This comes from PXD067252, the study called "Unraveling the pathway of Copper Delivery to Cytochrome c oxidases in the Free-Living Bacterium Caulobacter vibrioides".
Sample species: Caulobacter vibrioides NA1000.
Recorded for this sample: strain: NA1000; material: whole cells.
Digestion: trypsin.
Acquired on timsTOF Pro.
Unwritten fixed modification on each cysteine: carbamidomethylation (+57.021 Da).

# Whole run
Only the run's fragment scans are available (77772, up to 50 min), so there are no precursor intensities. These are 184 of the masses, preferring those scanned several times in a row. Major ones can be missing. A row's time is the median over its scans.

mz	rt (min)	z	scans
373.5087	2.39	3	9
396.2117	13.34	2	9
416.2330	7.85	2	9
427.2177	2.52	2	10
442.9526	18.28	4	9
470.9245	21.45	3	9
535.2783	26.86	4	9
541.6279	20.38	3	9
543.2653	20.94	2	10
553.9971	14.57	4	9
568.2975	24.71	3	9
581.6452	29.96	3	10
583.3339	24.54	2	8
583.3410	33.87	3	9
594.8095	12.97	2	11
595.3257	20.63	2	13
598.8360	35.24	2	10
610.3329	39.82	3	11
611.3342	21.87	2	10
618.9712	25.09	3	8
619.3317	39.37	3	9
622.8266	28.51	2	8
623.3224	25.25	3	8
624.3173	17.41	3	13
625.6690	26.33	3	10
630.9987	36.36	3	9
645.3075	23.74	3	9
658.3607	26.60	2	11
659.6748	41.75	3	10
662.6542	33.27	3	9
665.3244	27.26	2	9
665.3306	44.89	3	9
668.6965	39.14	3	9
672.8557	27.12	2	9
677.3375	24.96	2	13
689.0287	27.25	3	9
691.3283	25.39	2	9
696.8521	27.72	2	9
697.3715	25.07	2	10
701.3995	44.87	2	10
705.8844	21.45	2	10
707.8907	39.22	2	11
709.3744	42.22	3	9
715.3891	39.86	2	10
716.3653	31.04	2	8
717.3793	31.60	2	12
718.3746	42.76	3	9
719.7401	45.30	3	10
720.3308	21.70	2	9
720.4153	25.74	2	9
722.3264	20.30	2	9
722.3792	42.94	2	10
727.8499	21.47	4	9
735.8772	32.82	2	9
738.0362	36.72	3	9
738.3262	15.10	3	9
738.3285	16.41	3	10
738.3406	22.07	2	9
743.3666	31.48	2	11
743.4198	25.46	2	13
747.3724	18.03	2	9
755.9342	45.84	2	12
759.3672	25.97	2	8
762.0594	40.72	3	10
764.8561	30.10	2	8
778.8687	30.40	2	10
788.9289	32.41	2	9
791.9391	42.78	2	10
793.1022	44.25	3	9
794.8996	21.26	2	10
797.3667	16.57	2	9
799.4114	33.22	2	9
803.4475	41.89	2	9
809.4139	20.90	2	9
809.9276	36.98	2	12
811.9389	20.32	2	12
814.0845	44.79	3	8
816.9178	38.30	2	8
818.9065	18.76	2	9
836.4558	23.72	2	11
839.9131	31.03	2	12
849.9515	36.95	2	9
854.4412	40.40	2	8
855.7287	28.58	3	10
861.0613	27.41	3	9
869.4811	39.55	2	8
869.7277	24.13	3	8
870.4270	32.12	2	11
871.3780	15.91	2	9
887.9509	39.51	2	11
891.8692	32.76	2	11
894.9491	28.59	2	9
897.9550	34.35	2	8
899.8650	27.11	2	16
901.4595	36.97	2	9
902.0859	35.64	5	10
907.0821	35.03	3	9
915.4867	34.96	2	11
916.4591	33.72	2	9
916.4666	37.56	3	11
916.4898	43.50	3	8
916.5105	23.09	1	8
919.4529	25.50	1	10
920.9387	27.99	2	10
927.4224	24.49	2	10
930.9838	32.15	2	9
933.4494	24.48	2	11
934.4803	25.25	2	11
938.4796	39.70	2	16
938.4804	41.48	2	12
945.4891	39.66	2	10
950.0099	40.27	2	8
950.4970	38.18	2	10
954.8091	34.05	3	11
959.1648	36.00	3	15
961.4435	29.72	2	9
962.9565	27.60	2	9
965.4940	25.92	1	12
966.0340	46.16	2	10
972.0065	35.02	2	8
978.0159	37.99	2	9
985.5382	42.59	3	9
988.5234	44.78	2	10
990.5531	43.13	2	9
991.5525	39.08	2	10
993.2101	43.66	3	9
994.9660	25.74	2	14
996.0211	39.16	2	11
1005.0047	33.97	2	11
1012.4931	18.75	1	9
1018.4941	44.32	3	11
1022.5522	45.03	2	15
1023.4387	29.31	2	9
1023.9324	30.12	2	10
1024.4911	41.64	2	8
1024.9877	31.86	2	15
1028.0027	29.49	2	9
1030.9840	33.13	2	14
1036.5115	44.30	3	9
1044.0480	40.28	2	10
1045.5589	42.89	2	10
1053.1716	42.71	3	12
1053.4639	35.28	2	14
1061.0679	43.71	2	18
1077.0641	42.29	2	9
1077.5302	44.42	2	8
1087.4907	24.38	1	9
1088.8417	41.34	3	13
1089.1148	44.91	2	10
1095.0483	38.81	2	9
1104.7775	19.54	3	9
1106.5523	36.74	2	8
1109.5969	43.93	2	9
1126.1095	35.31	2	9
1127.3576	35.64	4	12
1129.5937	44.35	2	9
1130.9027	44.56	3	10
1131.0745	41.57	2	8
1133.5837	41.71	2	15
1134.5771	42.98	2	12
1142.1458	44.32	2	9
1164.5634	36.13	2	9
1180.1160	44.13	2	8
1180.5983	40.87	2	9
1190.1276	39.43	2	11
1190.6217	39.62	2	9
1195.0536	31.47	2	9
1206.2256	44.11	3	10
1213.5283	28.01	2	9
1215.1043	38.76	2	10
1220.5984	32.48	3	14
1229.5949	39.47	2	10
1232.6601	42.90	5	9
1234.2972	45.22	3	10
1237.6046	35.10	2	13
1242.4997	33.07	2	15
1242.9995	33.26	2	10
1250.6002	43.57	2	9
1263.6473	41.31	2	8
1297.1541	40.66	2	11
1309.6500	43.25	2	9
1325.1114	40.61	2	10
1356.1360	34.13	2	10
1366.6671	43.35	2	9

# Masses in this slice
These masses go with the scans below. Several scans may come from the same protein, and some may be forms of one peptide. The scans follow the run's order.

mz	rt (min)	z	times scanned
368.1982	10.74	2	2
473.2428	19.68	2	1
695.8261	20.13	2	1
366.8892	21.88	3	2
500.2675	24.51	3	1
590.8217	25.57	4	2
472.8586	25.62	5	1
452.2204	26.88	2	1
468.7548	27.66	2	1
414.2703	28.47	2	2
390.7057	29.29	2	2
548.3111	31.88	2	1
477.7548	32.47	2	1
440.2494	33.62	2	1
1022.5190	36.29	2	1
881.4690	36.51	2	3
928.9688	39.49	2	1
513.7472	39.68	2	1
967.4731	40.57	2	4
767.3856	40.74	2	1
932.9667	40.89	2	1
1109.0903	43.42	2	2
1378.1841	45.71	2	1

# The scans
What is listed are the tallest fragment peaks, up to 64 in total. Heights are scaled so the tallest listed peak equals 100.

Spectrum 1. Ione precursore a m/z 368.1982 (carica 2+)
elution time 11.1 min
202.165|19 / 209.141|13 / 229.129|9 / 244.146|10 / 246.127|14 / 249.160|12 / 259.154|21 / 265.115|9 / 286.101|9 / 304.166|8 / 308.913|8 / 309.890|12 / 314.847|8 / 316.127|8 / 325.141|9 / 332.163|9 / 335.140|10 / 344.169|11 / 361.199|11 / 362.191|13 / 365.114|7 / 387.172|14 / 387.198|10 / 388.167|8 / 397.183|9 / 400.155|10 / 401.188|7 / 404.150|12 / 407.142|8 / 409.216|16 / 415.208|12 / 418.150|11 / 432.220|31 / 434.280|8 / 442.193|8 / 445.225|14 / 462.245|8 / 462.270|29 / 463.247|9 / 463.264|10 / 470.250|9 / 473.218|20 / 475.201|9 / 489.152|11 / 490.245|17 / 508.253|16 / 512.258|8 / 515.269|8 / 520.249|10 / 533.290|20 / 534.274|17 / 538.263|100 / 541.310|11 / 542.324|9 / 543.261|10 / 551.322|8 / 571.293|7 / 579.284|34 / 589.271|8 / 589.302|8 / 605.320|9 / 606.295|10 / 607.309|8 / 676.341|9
Sequence: RFGGGNK - 90%
Protein: a variant or close relative of DUF3576 domain-containing protein (CCNA_03864, A0A0H3CEJ8)
Matched peaks:
- b3-NH3, 344.169
- b3, 361.199
- b4-NH3, 401.188
- y5, 432.220
- y6, 579.284

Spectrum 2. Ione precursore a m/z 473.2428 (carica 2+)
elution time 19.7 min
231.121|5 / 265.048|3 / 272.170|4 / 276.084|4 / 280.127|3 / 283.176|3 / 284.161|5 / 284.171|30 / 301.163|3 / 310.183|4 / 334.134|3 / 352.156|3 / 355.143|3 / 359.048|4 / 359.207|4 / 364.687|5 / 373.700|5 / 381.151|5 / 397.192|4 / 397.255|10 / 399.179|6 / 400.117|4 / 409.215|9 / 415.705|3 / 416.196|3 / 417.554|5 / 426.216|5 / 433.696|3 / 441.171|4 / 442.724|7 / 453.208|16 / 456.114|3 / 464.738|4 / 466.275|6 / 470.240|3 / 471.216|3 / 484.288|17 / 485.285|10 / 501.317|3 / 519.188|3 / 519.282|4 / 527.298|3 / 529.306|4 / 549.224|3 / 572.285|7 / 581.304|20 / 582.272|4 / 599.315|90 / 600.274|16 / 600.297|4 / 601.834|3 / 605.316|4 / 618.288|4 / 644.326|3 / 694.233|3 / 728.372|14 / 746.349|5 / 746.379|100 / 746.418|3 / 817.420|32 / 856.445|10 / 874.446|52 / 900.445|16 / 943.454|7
Sequence: AGAFDSIHK - 99%
Protein: DNA polymerase III subunit alpha (dnaE1, B8GWS6)
Matched peaks:
- y2, 284.171
- y6-H2O++, 364.687
- y6++, 373.700
- y3, 397.255
- y7++, 409.215
- int. DSIH, 453.208
- precursor-NH3++, 464.738
- y4-H2O, 466.275
- y4, 484.288
- b6, 549.224
- y5-H2O, 581.304
- y5, 599.315
- y6-H2O, 728.372
- y6, 746.379
- y7, 817.420
- y8-H2O, 856.445
- y8, 874.446

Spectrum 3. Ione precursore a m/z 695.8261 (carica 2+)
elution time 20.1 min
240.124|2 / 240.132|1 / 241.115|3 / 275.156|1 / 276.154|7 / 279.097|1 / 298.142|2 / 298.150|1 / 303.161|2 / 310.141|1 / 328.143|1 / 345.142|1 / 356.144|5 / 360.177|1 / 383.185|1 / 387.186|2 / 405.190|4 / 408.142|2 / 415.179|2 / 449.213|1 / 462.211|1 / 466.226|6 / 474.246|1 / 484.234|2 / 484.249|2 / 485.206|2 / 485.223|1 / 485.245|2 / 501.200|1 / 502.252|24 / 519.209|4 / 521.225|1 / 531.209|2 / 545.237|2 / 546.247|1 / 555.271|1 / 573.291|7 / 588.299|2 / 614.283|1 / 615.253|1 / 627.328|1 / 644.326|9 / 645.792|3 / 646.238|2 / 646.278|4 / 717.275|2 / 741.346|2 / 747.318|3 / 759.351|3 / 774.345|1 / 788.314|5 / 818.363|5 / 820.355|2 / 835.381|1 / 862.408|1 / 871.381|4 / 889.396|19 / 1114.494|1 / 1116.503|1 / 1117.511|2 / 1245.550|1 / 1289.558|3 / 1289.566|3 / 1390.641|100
Sequence: unassigned

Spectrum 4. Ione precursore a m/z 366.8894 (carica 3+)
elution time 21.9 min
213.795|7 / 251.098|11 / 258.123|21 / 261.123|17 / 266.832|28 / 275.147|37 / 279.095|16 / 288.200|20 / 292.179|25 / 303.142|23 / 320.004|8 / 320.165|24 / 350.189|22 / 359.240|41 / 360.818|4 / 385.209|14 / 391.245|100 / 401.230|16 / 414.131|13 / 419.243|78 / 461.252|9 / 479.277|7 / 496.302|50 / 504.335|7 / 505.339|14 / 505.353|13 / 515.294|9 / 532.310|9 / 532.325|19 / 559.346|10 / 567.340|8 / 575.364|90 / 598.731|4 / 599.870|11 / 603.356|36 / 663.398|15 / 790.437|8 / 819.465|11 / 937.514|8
Sequence: RYVLAHALR - 99%
Protein: 16S rRNA m(2)G 1207 methyltransferase RsmC (CCNA_01914, A0A0H3C929)
Matched peaks:
- y2, 288.200
- a2, 292.179
- b2-NH3, 303.142
- y3, 359.240
- a3, 391.245
- b3-H2O, 401.230
- b3, 419.243
- y4-NH3, 479.277
- y4, 496.302
- b4-NH3, 515.294
- b4, 532.325
- y5, 567.340
- a5, 575.364
- b5, 603.356
- y6-NH3, 663.398

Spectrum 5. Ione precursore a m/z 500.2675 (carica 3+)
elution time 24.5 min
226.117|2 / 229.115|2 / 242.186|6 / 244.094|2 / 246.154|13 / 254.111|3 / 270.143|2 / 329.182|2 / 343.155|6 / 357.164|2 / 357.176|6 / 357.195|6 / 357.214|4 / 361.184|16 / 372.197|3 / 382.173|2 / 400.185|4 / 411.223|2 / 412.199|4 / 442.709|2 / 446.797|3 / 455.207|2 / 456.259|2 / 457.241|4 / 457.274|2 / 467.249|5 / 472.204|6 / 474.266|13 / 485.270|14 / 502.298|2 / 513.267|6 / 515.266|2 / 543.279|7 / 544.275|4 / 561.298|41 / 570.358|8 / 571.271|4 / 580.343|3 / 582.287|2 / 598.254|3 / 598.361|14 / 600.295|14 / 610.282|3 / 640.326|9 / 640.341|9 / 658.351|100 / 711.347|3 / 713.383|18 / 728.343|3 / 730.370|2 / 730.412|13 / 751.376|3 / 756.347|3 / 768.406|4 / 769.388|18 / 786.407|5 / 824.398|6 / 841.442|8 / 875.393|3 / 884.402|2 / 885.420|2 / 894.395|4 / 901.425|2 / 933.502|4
Sequence: LKDAGIDQPSIDAR - 99%
Protein: Release factor glutamine methyltransferase (prmC, Q9A9T7)
Matched peaks:
- int. QP, 226.117
- b2, 242.186
- int. DQ, 244.094
- y2, 246.154
- int. IDQ, 357.176
- b7++, 357.195
- b3, 357.214
- y3, 361.184
- b4-NH3, 411.223
- y8-NH3++, 442.709
- y4-H2O, 456.259
- y4-NH3, 457.241
- a5, 457.274
- y4, 474.266
- b5, 485.270
- b10++, 513.267
- y5-H2O, 543.279
- y5-NH3, 544.275
- y5, 561.298
- a6, 570.358
- b6-H2O, 580.343
- b6, 598.361
- y6-H2O, 640.341
- y6, 658.351
- b7, 713.383
- y7-H2O, 768.406
- y7-NH3, 769.388
- y7, 786.407
- b8, 841.442
- y8-NH3, 884.402
- y8, 901.425

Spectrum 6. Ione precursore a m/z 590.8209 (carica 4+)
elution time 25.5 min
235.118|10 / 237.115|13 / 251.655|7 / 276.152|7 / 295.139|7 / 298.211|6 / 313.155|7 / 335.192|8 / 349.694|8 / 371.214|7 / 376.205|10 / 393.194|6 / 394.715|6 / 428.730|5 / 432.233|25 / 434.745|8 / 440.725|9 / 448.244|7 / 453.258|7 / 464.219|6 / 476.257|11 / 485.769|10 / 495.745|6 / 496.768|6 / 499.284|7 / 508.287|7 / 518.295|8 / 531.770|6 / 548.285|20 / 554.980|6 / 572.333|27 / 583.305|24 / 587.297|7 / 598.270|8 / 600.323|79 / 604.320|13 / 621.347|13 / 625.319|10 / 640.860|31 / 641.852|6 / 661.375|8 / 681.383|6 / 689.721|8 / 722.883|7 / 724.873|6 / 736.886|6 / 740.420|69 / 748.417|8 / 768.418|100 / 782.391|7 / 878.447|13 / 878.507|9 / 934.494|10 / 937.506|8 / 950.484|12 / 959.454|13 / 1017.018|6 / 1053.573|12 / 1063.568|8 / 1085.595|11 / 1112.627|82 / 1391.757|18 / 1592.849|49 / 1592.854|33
Sequence: FQRPAPAPSQPAPHPEHLAIAK - 90%
Protein: Bactofilin A BacA (bacA, A0A0H3C8L7)
Matched peaks:
- int. PH, 235.118
- int. LAI, 298.211
- b7-NH3++, 376.205
- b3, 432.233
- int. QRPA, 453.258
- y9-H2O++, 499.284
- y9++, 508.287
- b10-H2O++, 531.770
- int. PEHLA, 548.285
- a5, 572.333
- b5-NH3, 583.305
- int. PHPEH, 598.270
- b5, 600.323
- y12++, 640.860
- a7, 740.420
- y14++, 748.417
- b7, 768.418
- y8, 878.507
- b9-H2O, 934.494
- b20-NH3++, 1063.568
- y10, 1112.627
- y13-NH3, 1391.757
- y15, 1592.854

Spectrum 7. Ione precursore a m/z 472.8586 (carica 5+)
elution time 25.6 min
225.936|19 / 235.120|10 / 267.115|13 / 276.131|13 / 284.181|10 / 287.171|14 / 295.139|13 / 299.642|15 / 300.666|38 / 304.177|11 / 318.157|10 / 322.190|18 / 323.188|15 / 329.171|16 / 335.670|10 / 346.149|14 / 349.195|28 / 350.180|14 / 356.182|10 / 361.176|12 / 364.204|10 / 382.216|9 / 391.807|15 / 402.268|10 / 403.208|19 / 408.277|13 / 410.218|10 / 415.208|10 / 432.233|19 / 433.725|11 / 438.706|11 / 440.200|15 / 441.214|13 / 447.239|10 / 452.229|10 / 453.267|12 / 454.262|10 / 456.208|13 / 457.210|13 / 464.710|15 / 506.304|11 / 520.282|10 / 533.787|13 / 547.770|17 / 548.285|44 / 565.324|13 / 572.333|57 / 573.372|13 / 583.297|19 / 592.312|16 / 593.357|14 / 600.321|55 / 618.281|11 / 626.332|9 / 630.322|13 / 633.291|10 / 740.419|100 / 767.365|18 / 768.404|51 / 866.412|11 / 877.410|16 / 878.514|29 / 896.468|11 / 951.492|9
Same neutral mass as scan 6, in a different charge state and at about the same time. Recurring here: scan 6's b3, b5, b7 and y8.
Sequence: FQRPAPAPSQPAPHPEHLAIAK - 90%
Protein: Bactofilin A BacA (bacA, A0A0H3C8L7)
Matched peaks:
- b2, 276.131
- b5++, 300.666
- b6++, 349.195
- int. QRP, 382.216
- y4, 402.268
- int. PAPH, 403.208
- b3-NH3, 415.208
- b3, 432.233
- b5-NH3, 583.297
- b5, 600.321
- a7, 740.419
- b7, 768.404
- y8, 878.514

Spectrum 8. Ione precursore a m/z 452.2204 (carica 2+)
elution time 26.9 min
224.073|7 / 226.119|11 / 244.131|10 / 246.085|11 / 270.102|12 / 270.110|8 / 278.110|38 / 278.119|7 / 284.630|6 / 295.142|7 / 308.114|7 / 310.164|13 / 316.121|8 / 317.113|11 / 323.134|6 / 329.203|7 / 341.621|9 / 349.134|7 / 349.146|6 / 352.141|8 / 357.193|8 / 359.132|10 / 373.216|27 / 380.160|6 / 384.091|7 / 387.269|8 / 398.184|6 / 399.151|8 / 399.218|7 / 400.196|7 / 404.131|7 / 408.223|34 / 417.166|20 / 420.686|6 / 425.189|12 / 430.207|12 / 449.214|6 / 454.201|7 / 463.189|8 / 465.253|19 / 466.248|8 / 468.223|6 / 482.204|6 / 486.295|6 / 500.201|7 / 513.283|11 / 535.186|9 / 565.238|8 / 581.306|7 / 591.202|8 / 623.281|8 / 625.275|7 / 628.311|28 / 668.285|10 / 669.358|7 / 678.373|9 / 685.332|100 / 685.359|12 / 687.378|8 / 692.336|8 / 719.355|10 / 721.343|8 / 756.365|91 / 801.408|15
Sequence: FAGYGFNK - 99%
Protein: DNA polymerase III subunit alpha (dnaE1, B8GWS6)
Matched peaks:
- y2-NH3, 244.131
- y3, 408.223
- y4, 465.253
- int. YGFN, 482.204
- b6-H2O, 625.275
- y5, 628.311
- y6, 685.332
- y7, 756.365

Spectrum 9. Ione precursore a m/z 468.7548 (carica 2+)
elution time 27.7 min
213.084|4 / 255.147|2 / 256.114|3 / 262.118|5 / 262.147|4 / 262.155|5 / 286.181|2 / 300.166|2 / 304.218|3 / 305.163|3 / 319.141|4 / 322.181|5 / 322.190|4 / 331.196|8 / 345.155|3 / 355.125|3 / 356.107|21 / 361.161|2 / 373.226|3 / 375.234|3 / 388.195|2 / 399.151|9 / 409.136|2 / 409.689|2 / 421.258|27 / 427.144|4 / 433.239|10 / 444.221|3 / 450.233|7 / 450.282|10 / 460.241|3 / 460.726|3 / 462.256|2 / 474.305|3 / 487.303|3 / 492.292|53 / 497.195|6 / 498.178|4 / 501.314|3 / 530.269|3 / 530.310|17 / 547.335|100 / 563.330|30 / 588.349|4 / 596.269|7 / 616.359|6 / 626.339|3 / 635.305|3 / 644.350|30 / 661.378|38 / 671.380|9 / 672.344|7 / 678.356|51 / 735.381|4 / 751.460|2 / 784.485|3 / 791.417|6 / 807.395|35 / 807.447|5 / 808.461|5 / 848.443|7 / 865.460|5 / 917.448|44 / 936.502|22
Sequence: AGFNPFKR - 99%
Protein: DUF3576 domain-containing protein (CCNA_03864, A0A0H3CEJ8)
Matched peaks:
- int. GFN, 319.141
- y5++, 331.196
- int. PFK, 373.226
- y7++, 433.239
- y3, 450.282
- precursor-NH3++, 460.241
- y4-NH3, 530.310
- y4, 547.335
- y5-NH3, 644.350
- y5, 661.378
- y6-NH3, 791.417
- y6, 808.461
- y7-NH3, 848.443
- y7, 865.460
- precursor, 936.502
Another precursor seems to contribute: SLM(+15.99)NVLSR/2 at m/z 468.25, with y3 375.234, y4 474.305, y5 588.349, y6 735.381

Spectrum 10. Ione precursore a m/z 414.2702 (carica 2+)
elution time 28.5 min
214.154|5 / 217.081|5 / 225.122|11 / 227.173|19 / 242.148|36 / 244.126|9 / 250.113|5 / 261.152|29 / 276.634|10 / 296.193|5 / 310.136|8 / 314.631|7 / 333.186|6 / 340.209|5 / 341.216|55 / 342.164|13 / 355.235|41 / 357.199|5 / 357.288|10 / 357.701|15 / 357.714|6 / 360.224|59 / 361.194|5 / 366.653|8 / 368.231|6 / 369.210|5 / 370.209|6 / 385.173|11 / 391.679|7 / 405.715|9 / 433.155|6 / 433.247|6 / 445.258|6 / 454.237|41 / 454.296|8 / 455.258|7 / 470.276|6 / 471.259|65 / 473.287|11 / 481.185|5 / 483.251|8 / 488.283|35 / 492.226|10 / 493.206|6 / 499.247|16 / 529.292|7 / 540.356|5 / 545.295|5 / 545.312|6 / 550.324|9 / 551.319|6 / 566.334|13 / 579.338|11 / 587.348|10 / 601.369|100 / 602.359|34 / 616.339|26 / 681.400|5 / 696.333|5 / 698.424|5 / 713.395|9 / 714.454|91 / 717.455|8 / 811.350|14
Sequence: ILLQVNK - 99%
Protein: Release factor glutamine methyltransferase (prmC, Q9A9T7)
Matched peaks:
- b2, 227.173
- y2-NH3, 244.126
- y2, 261.152
- int. LQV, 341.216
- int. LLQ, 355.235
- y3, 360.224
- int. LQVN, 455.258
- y4-NH3, 471.259
- y4, 488.283
- y5, 601.369
- y6, 714.454

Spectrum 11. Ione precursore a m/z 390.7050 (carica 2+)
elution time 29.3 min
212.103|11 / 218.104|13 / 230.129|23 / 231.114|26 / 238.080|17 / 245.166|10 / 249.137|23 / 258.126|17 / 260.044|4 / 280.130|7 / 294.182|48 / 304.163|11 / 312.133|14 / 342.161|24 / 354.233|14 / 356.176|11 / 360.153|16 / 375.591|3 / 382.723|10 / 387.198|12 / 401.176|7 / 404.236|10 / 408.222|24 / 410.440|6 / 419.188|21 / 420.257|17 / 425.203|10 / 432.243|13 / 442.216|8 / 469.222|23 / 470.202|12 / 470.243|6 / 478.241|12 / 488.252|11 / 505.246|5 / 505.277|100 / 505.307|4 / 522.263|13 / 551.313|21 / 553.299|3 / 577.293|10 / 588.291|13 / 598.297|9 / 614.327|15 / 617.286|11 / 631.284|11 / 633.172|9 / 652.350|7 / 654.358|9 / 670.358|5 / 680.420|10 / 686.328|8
Compared with scan 9, this peptide measures about 156.10 Da lighter. Moved by the same mass: that scan's y3 to 294.182 (y2 here), y5 to 505.277 (y4 here), y6 to 652.350 (y5 here).
Sequence: AGFNPFK - 90%
Protein: DUF3576 domain-containing protein (CCNA_03864, A0A0H3CEJ8)
Matched peaks:
- b3-H2O, 258.126
- y2, 294.182
- b5-H2O, 469.222
- b5-NH3, 470.202
- y4-NH3, 488.252
- y4, 505.277
- y5, 652.350

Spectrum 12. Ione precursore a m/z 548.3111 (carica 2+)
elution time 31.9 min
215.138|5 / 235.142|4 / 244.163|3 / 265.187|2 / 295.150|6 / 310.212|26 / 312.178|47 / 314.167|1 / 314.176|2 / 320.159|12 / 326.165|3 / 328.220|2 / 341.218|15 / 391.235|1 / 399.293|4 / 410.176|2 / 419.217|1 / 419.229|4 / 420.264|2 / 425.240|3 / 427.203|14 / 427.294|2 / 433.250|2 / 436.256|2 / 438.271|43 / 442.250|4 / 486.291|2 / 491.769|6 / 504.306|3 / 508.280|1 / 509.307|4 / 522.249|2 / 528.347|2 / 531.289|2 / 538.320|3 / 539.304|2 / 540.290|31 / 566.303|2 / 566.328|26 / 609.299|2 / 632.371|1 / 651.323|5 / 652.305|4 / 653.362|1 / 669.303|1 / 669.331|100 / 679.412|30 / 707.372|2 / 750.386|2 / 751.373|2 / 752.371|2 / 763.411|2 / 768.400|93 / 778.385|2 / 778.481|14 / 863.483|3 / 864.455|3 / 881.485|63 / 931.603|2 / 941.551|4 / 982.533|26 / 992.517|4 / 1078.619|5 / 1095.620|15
Sequence: LTLVELDHR - 99%
Protein: 16S rRNA m(2)G 1207 methyltransferase RsmC (CCNA_01914, A0A0H3C929)
Matched peaks:
- b2, 215.138
- y2-NH3, 295.150
- b3-H2O, 310.212
- y2, 312.178
- y5-H2O++, 326.165
- b3, 328.220
- a4, 399.293
- y3-NH3, 410.176
- y3, 427.203
- b4, 427.294
- y8++, 491.769
- b5-H2O, 538.320
- precursor-H2O++, 539.304
- y4, 540.290
- y5-H2O, 651.323
- y5-NH3, 652.305
- y5, 669.331
- y6-H2O, 750.386
- y6-NH3, 751.373
- y6, 768.400
- y7-H2O, 863.483
- y7-NH3, 864.455
- y7, 881.485
- y8, 982.533
- precursor, 1095.620

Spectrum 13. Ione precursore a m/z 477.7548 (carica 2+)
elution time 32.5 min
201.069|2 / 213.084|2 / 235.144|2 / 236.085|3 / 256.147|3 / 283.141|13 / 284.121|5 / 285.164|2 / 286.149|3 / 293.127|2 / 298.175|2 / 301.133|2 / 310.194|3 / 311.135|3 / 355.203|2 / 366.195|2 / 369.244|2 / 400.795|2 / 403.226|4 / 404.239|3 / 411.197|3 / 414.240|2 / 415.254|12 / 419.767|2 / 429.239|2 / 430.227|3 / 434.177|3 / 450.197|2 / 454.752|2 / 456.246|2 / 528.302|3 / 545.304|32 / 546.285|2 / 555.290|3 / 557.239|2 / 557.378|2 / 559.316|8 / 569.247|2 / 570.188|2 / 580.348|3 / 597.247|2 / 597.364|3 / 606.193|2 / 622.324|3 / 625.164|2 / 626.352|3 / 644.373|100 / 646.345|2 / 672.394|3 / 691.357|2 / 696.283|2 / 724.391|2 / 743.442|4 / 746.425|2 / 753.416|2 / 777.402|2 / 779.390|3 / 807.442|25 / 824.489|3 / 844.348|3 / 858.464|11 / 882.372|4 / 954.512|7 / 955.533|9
Sequence: FYVELQR - 80%
Protein: DNA polymerase III subunit alpha (dnaE1, B8GWS6), if the peptide is right
Matched peaks:
- a2, 283.141
- y2-H2O, 285.164
- y2-NH3, 286.149
- b2-H2O, 293.127
- b2, 311.135
- y4, 545.304
- y5-H2O, 626.352
- y5, 644.373
- y6, 807.442

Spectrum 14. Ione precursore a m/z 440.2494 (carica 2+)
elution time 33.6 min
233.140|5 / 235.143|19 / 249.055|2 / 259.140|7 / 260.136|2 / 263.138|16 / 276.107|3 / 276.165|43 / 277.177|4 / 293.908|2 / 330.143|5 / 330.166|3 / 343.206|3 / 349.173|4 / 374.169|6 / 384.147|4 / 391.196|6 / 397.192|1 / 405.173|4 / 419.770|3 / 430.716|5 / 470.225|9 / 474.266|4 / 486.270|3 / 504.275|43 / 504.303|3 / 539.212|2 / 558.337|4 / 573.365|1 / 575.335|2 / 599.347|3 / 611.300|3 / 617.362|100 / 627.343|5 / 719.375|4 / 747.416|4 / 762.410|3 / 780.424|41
Sequence: VYILDTR - 99%
Protein: DUF3576 domain-containing protein (CCNA_03864, A0A0H3CEJ8)
Matched peaks:
- a2, 235.143
- y2-NH3, 259.140
- b2, 263.138
- y2, 276.165
- int. LDT, 330.166
- y3-NH3, 374.169
- y3, 391.196
- y4-H2O, 486.270
- y4, 504.275
- y5-H2O, 599.347
- y5, 617.362
- y6-H2O, 762.410
- y6, 780.424

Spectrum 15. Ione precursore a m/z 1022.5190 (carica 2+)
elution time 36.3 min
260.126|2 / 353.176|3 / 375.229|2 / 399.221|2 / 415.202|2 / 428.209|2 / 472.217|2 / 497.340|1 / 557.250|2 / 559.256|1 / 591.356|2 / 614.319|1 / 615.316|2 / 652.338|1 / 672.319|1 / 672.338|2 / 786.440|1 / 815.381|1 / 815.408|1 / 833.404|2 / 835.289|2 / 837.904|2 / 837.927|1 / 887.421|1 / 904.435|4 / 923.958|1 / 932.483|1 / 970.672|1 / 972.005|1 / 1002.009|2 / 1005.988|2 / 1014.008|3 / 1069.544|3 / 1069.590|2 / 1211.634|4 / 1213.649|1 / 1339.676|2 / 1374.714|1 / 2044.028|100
Sequence: TPTAGELYAAHFLGPQGSAR - 99%
Protein: Lytic transglycosylase (B7Z12_16880, A0A258CXH3)
Matched peaks:
- b4-H2O, 353.176
- b5, 428.209
- b6, 557.250
- y6, 615.316
- b7-H2O, 652.338
- y7, 672.338
- b8-H2O, 815.381
- b8, 833.404
- b9, 904.435
- y9, 932.483
- y19++, 972.005
- precursor-NH3++, 1014.008
- y10, 1069.544
- y12, 1211.634
- y13, 1374.714

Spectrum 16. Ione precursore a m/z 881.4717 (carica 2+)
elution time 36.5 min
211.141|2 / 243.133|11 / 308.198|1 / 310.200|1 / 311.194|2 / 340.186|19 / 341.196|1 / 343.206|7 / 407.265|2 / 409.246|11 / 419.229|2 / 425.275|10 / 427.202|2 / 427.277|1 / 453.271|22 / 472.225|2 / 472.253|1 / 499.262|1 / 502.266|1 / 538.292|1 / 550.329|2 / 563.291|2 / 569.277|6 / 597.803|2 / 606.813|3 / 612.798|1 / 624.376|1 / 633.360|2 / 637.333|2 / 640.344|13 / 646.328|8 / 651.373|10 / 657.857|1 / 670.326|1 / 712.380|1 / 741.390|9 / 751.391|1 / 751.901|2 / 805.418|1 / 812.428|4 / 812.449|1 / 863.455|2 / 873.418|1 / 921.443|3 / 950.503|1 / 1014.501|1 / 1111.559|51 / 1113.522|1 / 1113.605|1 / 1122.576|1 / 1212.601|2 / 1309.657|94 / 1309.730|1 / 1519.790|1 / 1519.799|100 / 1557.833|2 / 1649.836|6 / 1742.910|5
Sequence: IEPLPTPMAATPAEPAR - 90%
Protein: Bactofilin A BacA (bacA, A0A0H3C8L7)
Matched peaks:
- b2, 243.133
- int. PLP, 308.198
- b3, 340.186
- y3, 343.206
- int. PLPT, 409.246
- a4, 425.275
- int. PTPM, 427.202
- b4, 453.271
- int. PMAAT, 472.225
- y4, 472.253
- b5, 550.329
- int. PTPMAA, 569.277
- y12-H2O++, 597.803
- y12++, 606.813
- b6-H2O, 633.360
- y6, 640.344
- y13-H2O++, 646.328
- b6, 651.373
- y7, 741.390
- y15-H2O++, 751.391
- y15-NH3++, 751.901
- y8, 812.428
- b9, 950.503
- y10, 1014.501
- y11, 1111.559
- b11, 1122.576
- y12, 1212.601
- y13, 1309.657
- y15, 1519.790

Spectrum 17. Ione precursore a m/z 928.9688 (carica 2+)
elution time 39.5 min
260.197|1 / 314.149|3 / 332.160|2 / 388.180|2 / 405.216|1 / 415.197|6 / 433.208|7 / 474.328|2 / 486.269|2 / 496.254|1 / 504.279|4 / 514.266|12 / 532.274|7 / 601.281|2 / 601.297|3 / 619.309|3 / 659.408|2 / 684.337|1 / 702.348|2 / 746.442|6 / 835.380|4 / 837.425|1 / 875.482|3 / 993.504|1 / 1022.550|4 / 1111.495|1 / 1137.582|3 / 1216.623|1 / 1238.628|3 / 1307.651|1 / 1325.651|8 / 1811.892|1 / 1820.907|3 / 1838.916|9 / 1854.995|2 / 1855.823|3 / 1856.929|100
Sequence: no confident match

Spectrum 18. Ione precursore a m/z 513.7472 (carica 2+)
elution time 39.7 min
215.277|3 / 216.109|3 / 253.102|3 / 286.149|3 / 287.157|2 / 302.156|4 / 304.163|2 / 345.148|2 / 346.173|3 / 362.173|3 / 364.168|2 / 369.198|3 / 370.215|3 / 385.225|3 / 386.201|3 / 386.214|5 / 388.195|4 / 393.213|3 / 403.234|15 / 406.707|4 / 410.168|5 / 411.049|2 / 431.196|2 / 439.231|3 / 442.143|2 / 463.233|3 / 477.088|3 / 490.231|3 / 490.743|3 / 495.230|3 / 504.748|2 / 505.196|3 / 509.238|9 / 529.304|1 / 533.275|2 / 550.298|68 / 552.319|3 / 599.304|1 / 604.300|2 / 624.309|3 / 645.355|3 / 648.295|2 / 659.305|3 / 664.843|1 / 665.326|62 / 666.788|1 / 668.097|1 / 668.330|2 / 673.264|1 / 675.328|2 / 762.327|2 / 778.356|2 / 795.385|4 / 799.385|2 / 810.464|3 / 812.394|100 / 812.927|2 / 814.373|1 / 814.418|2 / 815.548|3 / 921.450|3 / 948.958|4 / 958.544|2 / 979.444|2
Sequence: DVFDFVER - 99%
Protein: DNA polymerase III subunit alpha (dnaE1, B8GWS6)
Matched peaks:
- y2-H2O, 286.149
- y2, 304.163
- b3, 362.173
- y3-H2O, 385.225
- y3-NH3, 386.201
- y3, 403.234
- y6++, 406.707
- precursor-H2O++, 504.748
- int. VFDF, 509.238
- y4-NH3, 533.275
- y4, 550.298
- y5-NH3, 648.295
- y5, 665.326
- y6, 812.394

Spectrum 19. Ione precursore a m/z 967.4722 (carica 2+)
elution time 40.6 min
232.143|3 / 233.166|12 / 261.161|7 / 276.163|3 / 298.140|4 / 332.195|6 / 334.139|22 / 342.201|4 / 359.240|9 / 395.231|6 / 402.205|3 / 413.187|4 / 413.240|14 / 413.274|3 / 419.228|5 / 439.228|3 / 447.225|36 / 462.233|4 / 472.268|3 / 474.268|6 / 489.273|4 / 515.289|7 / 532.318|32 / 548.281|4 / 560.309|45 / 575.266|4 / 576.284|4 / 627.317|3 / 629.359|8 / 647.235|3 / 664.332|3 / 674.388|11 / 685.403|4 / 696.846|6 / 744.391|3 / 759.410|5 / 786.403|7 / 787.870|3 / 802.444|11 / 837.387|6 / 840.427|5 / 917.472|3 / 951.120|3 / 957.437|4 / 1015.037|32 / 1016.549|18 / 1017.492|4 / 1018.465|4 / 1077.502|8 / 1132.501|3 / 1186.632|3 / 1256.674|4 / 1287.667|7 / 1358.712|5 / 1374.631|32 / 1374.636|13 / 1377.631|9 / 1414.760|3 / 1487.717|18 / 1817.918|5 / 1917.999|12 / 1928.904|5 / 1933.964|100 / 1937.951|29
Sequence: LFADLPEACDNTLDIAR - 99%
Protein: DNA polymerase III subunit alpha (dnaE1, B8GWS6)
Matched peaks:
- a2, 233.166
- b2, 261.161
- int. PEA, 298.140
- b3, 332.195
- int. FAD, 334.139
- int. LDI, 342.201
- y3, 359.240
- int. LDIA, 413.240
- a4, 419.228
- b4, 447.225
- y4, 474.268
- a5, 532.318
- b5, 560.309
- b7, 786.403
- y7, 802.444
- y15++, 837.387
- y8, 917.472
- y9, 1077.502
- b10, 1132.501
- y12, 1374.631
- y13, 1487.717

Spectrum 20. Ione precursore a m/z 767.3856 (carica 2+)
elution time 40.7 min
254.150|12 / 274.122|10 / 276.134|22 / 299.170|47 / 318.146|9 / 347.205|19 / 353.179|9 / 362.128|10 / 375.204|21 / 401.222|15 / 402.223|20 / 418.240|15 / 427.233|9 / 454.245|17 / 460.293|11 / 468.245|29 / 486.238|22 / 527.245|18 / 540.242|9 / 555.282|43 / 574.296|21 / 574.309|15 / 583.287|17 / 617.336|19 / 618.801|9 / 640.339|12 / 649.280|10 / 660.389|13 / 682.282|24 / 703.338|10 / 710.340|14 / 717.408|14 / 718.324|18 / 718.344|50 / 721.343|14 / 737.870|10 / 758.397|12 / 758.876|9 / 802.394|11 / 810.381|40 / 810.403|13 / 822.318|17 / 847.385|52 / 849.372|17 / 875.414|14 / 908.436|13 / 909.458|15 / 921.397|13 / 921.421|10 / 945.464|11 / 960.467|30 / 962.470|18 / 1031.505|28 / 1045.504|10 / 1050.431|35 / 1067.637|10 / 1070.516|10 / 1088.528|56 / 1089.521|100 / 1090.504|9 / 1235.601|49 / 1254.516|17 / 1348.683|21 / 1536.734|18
Sequence: ANLFGALEYSSYAK - 99%
Protein: DNA polymerase III subunit alpha (dnaE1, B8GWS6)
Matched peaks:
- int. FGA, 276.134
- b3, 299.170
- int. NLF, 375.204
- y4, 468.245
- b5-NH3, 486.238
- y5, 555.282
- b6, 574.296
- y6, 718.344
- precursor-NH3++, 758.876
- y7, 847.385
- y8, 960.467
- b9-NH3, 962.470
- y9, 1031.505
- y10-H2O, 1070.516
- y10, 1088.528
- y11, 1235.601
- y12, 1348.683

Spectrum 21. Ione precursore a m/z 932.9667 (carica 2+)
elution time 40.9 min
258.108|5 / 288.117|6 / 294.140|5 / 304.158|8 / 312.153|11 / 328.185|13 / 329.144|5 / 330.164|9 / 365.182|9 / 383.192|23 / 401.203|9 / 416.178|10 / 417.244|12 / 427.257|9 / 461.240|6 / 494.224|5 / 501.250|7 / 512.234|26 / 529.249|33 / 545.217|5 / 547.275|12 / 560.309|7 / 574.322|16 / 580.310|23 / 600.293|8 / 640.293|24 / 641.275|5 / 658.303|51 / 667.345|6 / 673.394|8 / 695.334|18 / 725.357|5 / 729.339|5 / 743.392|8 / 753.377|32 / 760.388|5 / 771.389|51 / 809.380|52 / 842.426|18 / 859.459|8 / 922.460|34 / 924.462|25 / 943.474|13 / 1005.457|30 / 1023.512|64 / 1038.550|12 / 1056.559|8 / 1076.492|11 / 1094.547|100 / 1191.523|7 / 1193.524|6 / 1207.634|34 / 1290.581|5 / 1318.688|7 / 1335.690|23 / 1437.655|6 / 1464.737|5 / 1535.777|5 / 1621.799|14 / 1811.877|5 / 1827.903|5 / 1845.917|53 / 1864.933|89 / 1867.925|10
Sequence: ELSAEQIATLNDYLER - 99%
Protein: Release factor glutamine methyltransferase (prmC, Q9A9T7)
Matched peaks:
- int. EQ, 258.108
- int. SAE, 288.117
- y2, 304.158
- b3-H2O, 312.153
- int. AEQ, 329.144
- b3, 330.164
- b4-H2O, 383.192
- b4, 401.203
- int. SAEQ, 416.178
- y3, 417.244
- b5-H2O, 512.234
- y4, 580.310
- b6-H2O, 640.293
- b6-NH3, 641.275
- b6, 658.303
- y5, 695.334
- a7, 743.392
- b7-H2O, 753.377
- b7, 771.389
- y6, 809.380
- b8, 842.426
- y7, 922.460
- precursor-NH3++, 924.462
- b9, 943.474
- y8, 1023.512
- b10-H2O, 1038.550
- b10, 1056.559
- y9, 1094.547
- y10, 1207.634
- y11, 1335.690
- y12, 1464.737
- y13, 1535.777
- precursor, 1864.933
Another precursor seems to contribute: IDVVFVDAPCTGAGTWR/2 at m/z 932.46, with b3 328.185, b4 427.257, b5 574.322, b6 673.394, b8 859.459, y9 1005.457, y10 1076.492, y11 1191.523, y12 1290.581, y13 1437.655

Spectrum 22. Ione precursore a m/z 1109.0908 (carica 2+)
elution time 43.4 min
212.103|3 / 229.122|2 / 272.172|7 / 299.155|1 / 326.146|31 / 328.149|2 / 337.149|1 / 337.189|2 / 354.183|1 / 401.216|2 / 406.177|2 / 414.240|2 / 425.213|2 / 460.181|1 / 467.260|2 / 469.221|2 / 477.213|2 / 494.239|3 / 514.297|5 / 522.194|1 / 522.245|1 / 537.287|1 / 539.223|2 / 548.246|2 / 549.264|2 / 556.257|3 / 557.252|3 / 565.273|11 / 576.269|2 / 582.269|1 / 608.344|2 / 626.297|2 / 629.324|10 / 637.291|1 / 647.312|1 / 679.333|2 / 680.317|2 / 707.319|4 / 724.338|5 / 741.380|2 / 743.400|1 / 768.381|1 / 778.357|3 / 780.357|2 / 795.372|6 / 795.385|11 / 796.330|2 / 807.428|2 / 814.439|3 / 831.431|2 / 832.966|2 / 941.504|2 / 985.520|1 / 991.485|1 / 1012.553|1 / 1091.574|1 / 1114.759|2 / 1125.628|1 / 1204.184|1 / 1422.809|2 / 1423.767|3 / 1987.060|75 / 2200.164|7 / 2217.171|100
Sequence: MVPNNPAAPVTLAQAIDLEPR - 99%
Protein: DNA polymerase III subunit alpha (dnaE1, B8GWS6)
Matched peaks:
- y2, 272.172
- int. PNN, 326.146
- int. PAAP, 337.189
- y3, 401.216
- int. VPNN, 425.213
- int. PNNPA, 494.239
- y4, 514.297
- b5-NH3, 539.223
- b5, 556.257
- int. PNNPAA, 565.273
- y5, 629.324
- b7-NH3, 707.319
- b7, 724.338
- b8-NH3, 778.357
- b8, 795.385
- y8, 941.504
- y19-NH3++, 985.520
- y9, 1012.553
- y10, 1125.628
- y13, 1422.809
- y19, 1987.060
- precursor, 2217.171

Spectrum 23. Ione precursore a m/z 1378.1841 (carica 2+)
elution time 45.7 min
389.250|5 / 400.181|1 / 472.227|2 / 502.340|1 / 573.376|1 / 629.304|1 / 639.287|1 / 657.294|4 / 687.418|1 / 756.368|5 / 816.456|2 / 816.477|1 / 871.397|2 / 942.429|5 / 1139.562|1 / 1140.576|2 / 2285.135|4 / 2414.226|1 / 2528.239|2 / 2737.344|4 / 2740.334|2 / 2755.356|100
Sequence: DINGAWVDAPVSDQTAADIENAILTR - 90%
Protein: DUF3576 domain-containing protein (CCNA_03864, A0A0H3CEJ8)
Matched peaks:
- y3, 389.250
- b4, 400.181
- y4, 502.340
- y5, 573.376
- a6, 629.304
- b6-H2O, 639.287
- b6, 657.294
- y6, 687.418
- b7, 756.368
- y7, 816.456
- b8, 871.397
- b9, 942.429
- y21, 2285.135
- precursor, 2755.356

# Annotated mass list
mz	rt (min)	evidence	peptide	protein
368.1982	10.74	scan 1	RFGGGNK	a variant or close relative of DUF3576 domain-containing protein (A0A0H3CEJ8)
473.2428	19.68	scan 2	AGAFDSIHK	dnaE1
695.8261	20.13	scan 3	unknown	-
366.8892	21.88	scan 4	RYVLAHALR	16S rRNA m(2)G 1207 methyltransferase RsmC (A0A0H3C929)
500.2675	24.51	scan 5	LKDAGIDQPSIDAR	prmC
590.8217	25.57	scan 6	FQRPAPAPSQPAPHPEHLAIAK	bacA
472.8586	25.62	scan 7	FQRPAPAPSQPAPHPEHLAIAK	bacA
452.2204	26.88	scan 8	FAGYGFNK	dnaE1
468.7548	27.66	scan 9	AGFNPFKR	DUF3576 domain-containing protein (A0A0H3CEJ8)
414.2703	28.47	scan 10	ILLQVNK	prmC
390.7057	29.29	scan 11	AGFNPFK	DUF3576 domain-containing protein (A0A0H3CEJ8)
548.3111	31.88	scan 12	LTLVELDHR	16S rRNA m(2)G 1207 methyltransferase RsmC (A0A0H3C929)
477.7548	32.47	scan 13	FYVELQR (uncertain)	dnaE1, if the peptide is right
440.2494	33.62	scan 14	VYILDTR	DUF3576 domain-containing protein (A0A0H3CEJ8)
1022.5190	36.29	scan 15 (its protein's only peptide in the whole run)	TPTAGELYAAHFLGPQGSAR	Lytic transglycosylase (A0A258CXH3) (rests on one peptide)
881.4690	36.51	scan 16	IEPLPTPMAATPAEPAR	bacA
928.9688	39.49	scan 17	unknown	-
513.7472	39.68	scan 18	DVFDFVER	dnaE1
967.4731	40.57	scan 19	LFADLPEACDNTLDIAR	dnaE1
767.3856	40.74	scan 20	ANLFGALEYSSYAK	dnaE1
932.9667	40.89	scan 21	ELSAEQIATLNDYLER	prmC
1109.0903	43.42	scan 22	MVPNNPAAPVTLAQAIDLEPR	dnaE1
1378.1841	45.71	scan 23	DINGAWVDAPVSDQTAADIENAILTR	DUF3576 domain-containing protein (A0A0H3CEJ8)

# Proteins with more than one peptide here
- Scans 1, 9, 11, 14 and 23: 5 peptides of DUF3576 domain-containing protein (CCNA_03864, A0A0H3CEJ8) or of its close relatives.
- Scans 2, 8, 18, 19, 20 and 22: 6 peptides of DNA polymerase III subunit alpha (dnaE1, B8GWS6). These scans cover residues 48-61, 256-272, 465-485, 744-751, 853-860 and 877-885 of its 1143 residues. Scan 13 may belong here too.
- Scans 4 and 12: 2 peptides of 16S rRNA m(2)G 1207 methyltransferase RsmC (CCNA_01914, A0A0H3C929). These scans cover residues 59-67 and 191-199 of its 302 residues.
- Scans 5, 10 and 21: 3 peptides of Release factor glutamine methyltransferase (prmC, Q9A9T7). These scans cover residues 16-29, 50-65 and 84-90 of its 289 residues.
- Scans 6, 7 and 16: 2 peptides of Bactofilin A BacA (bacA, A0A0H3C8L7). These scans cover residues 16-32 and 137-158 of its 161 residues.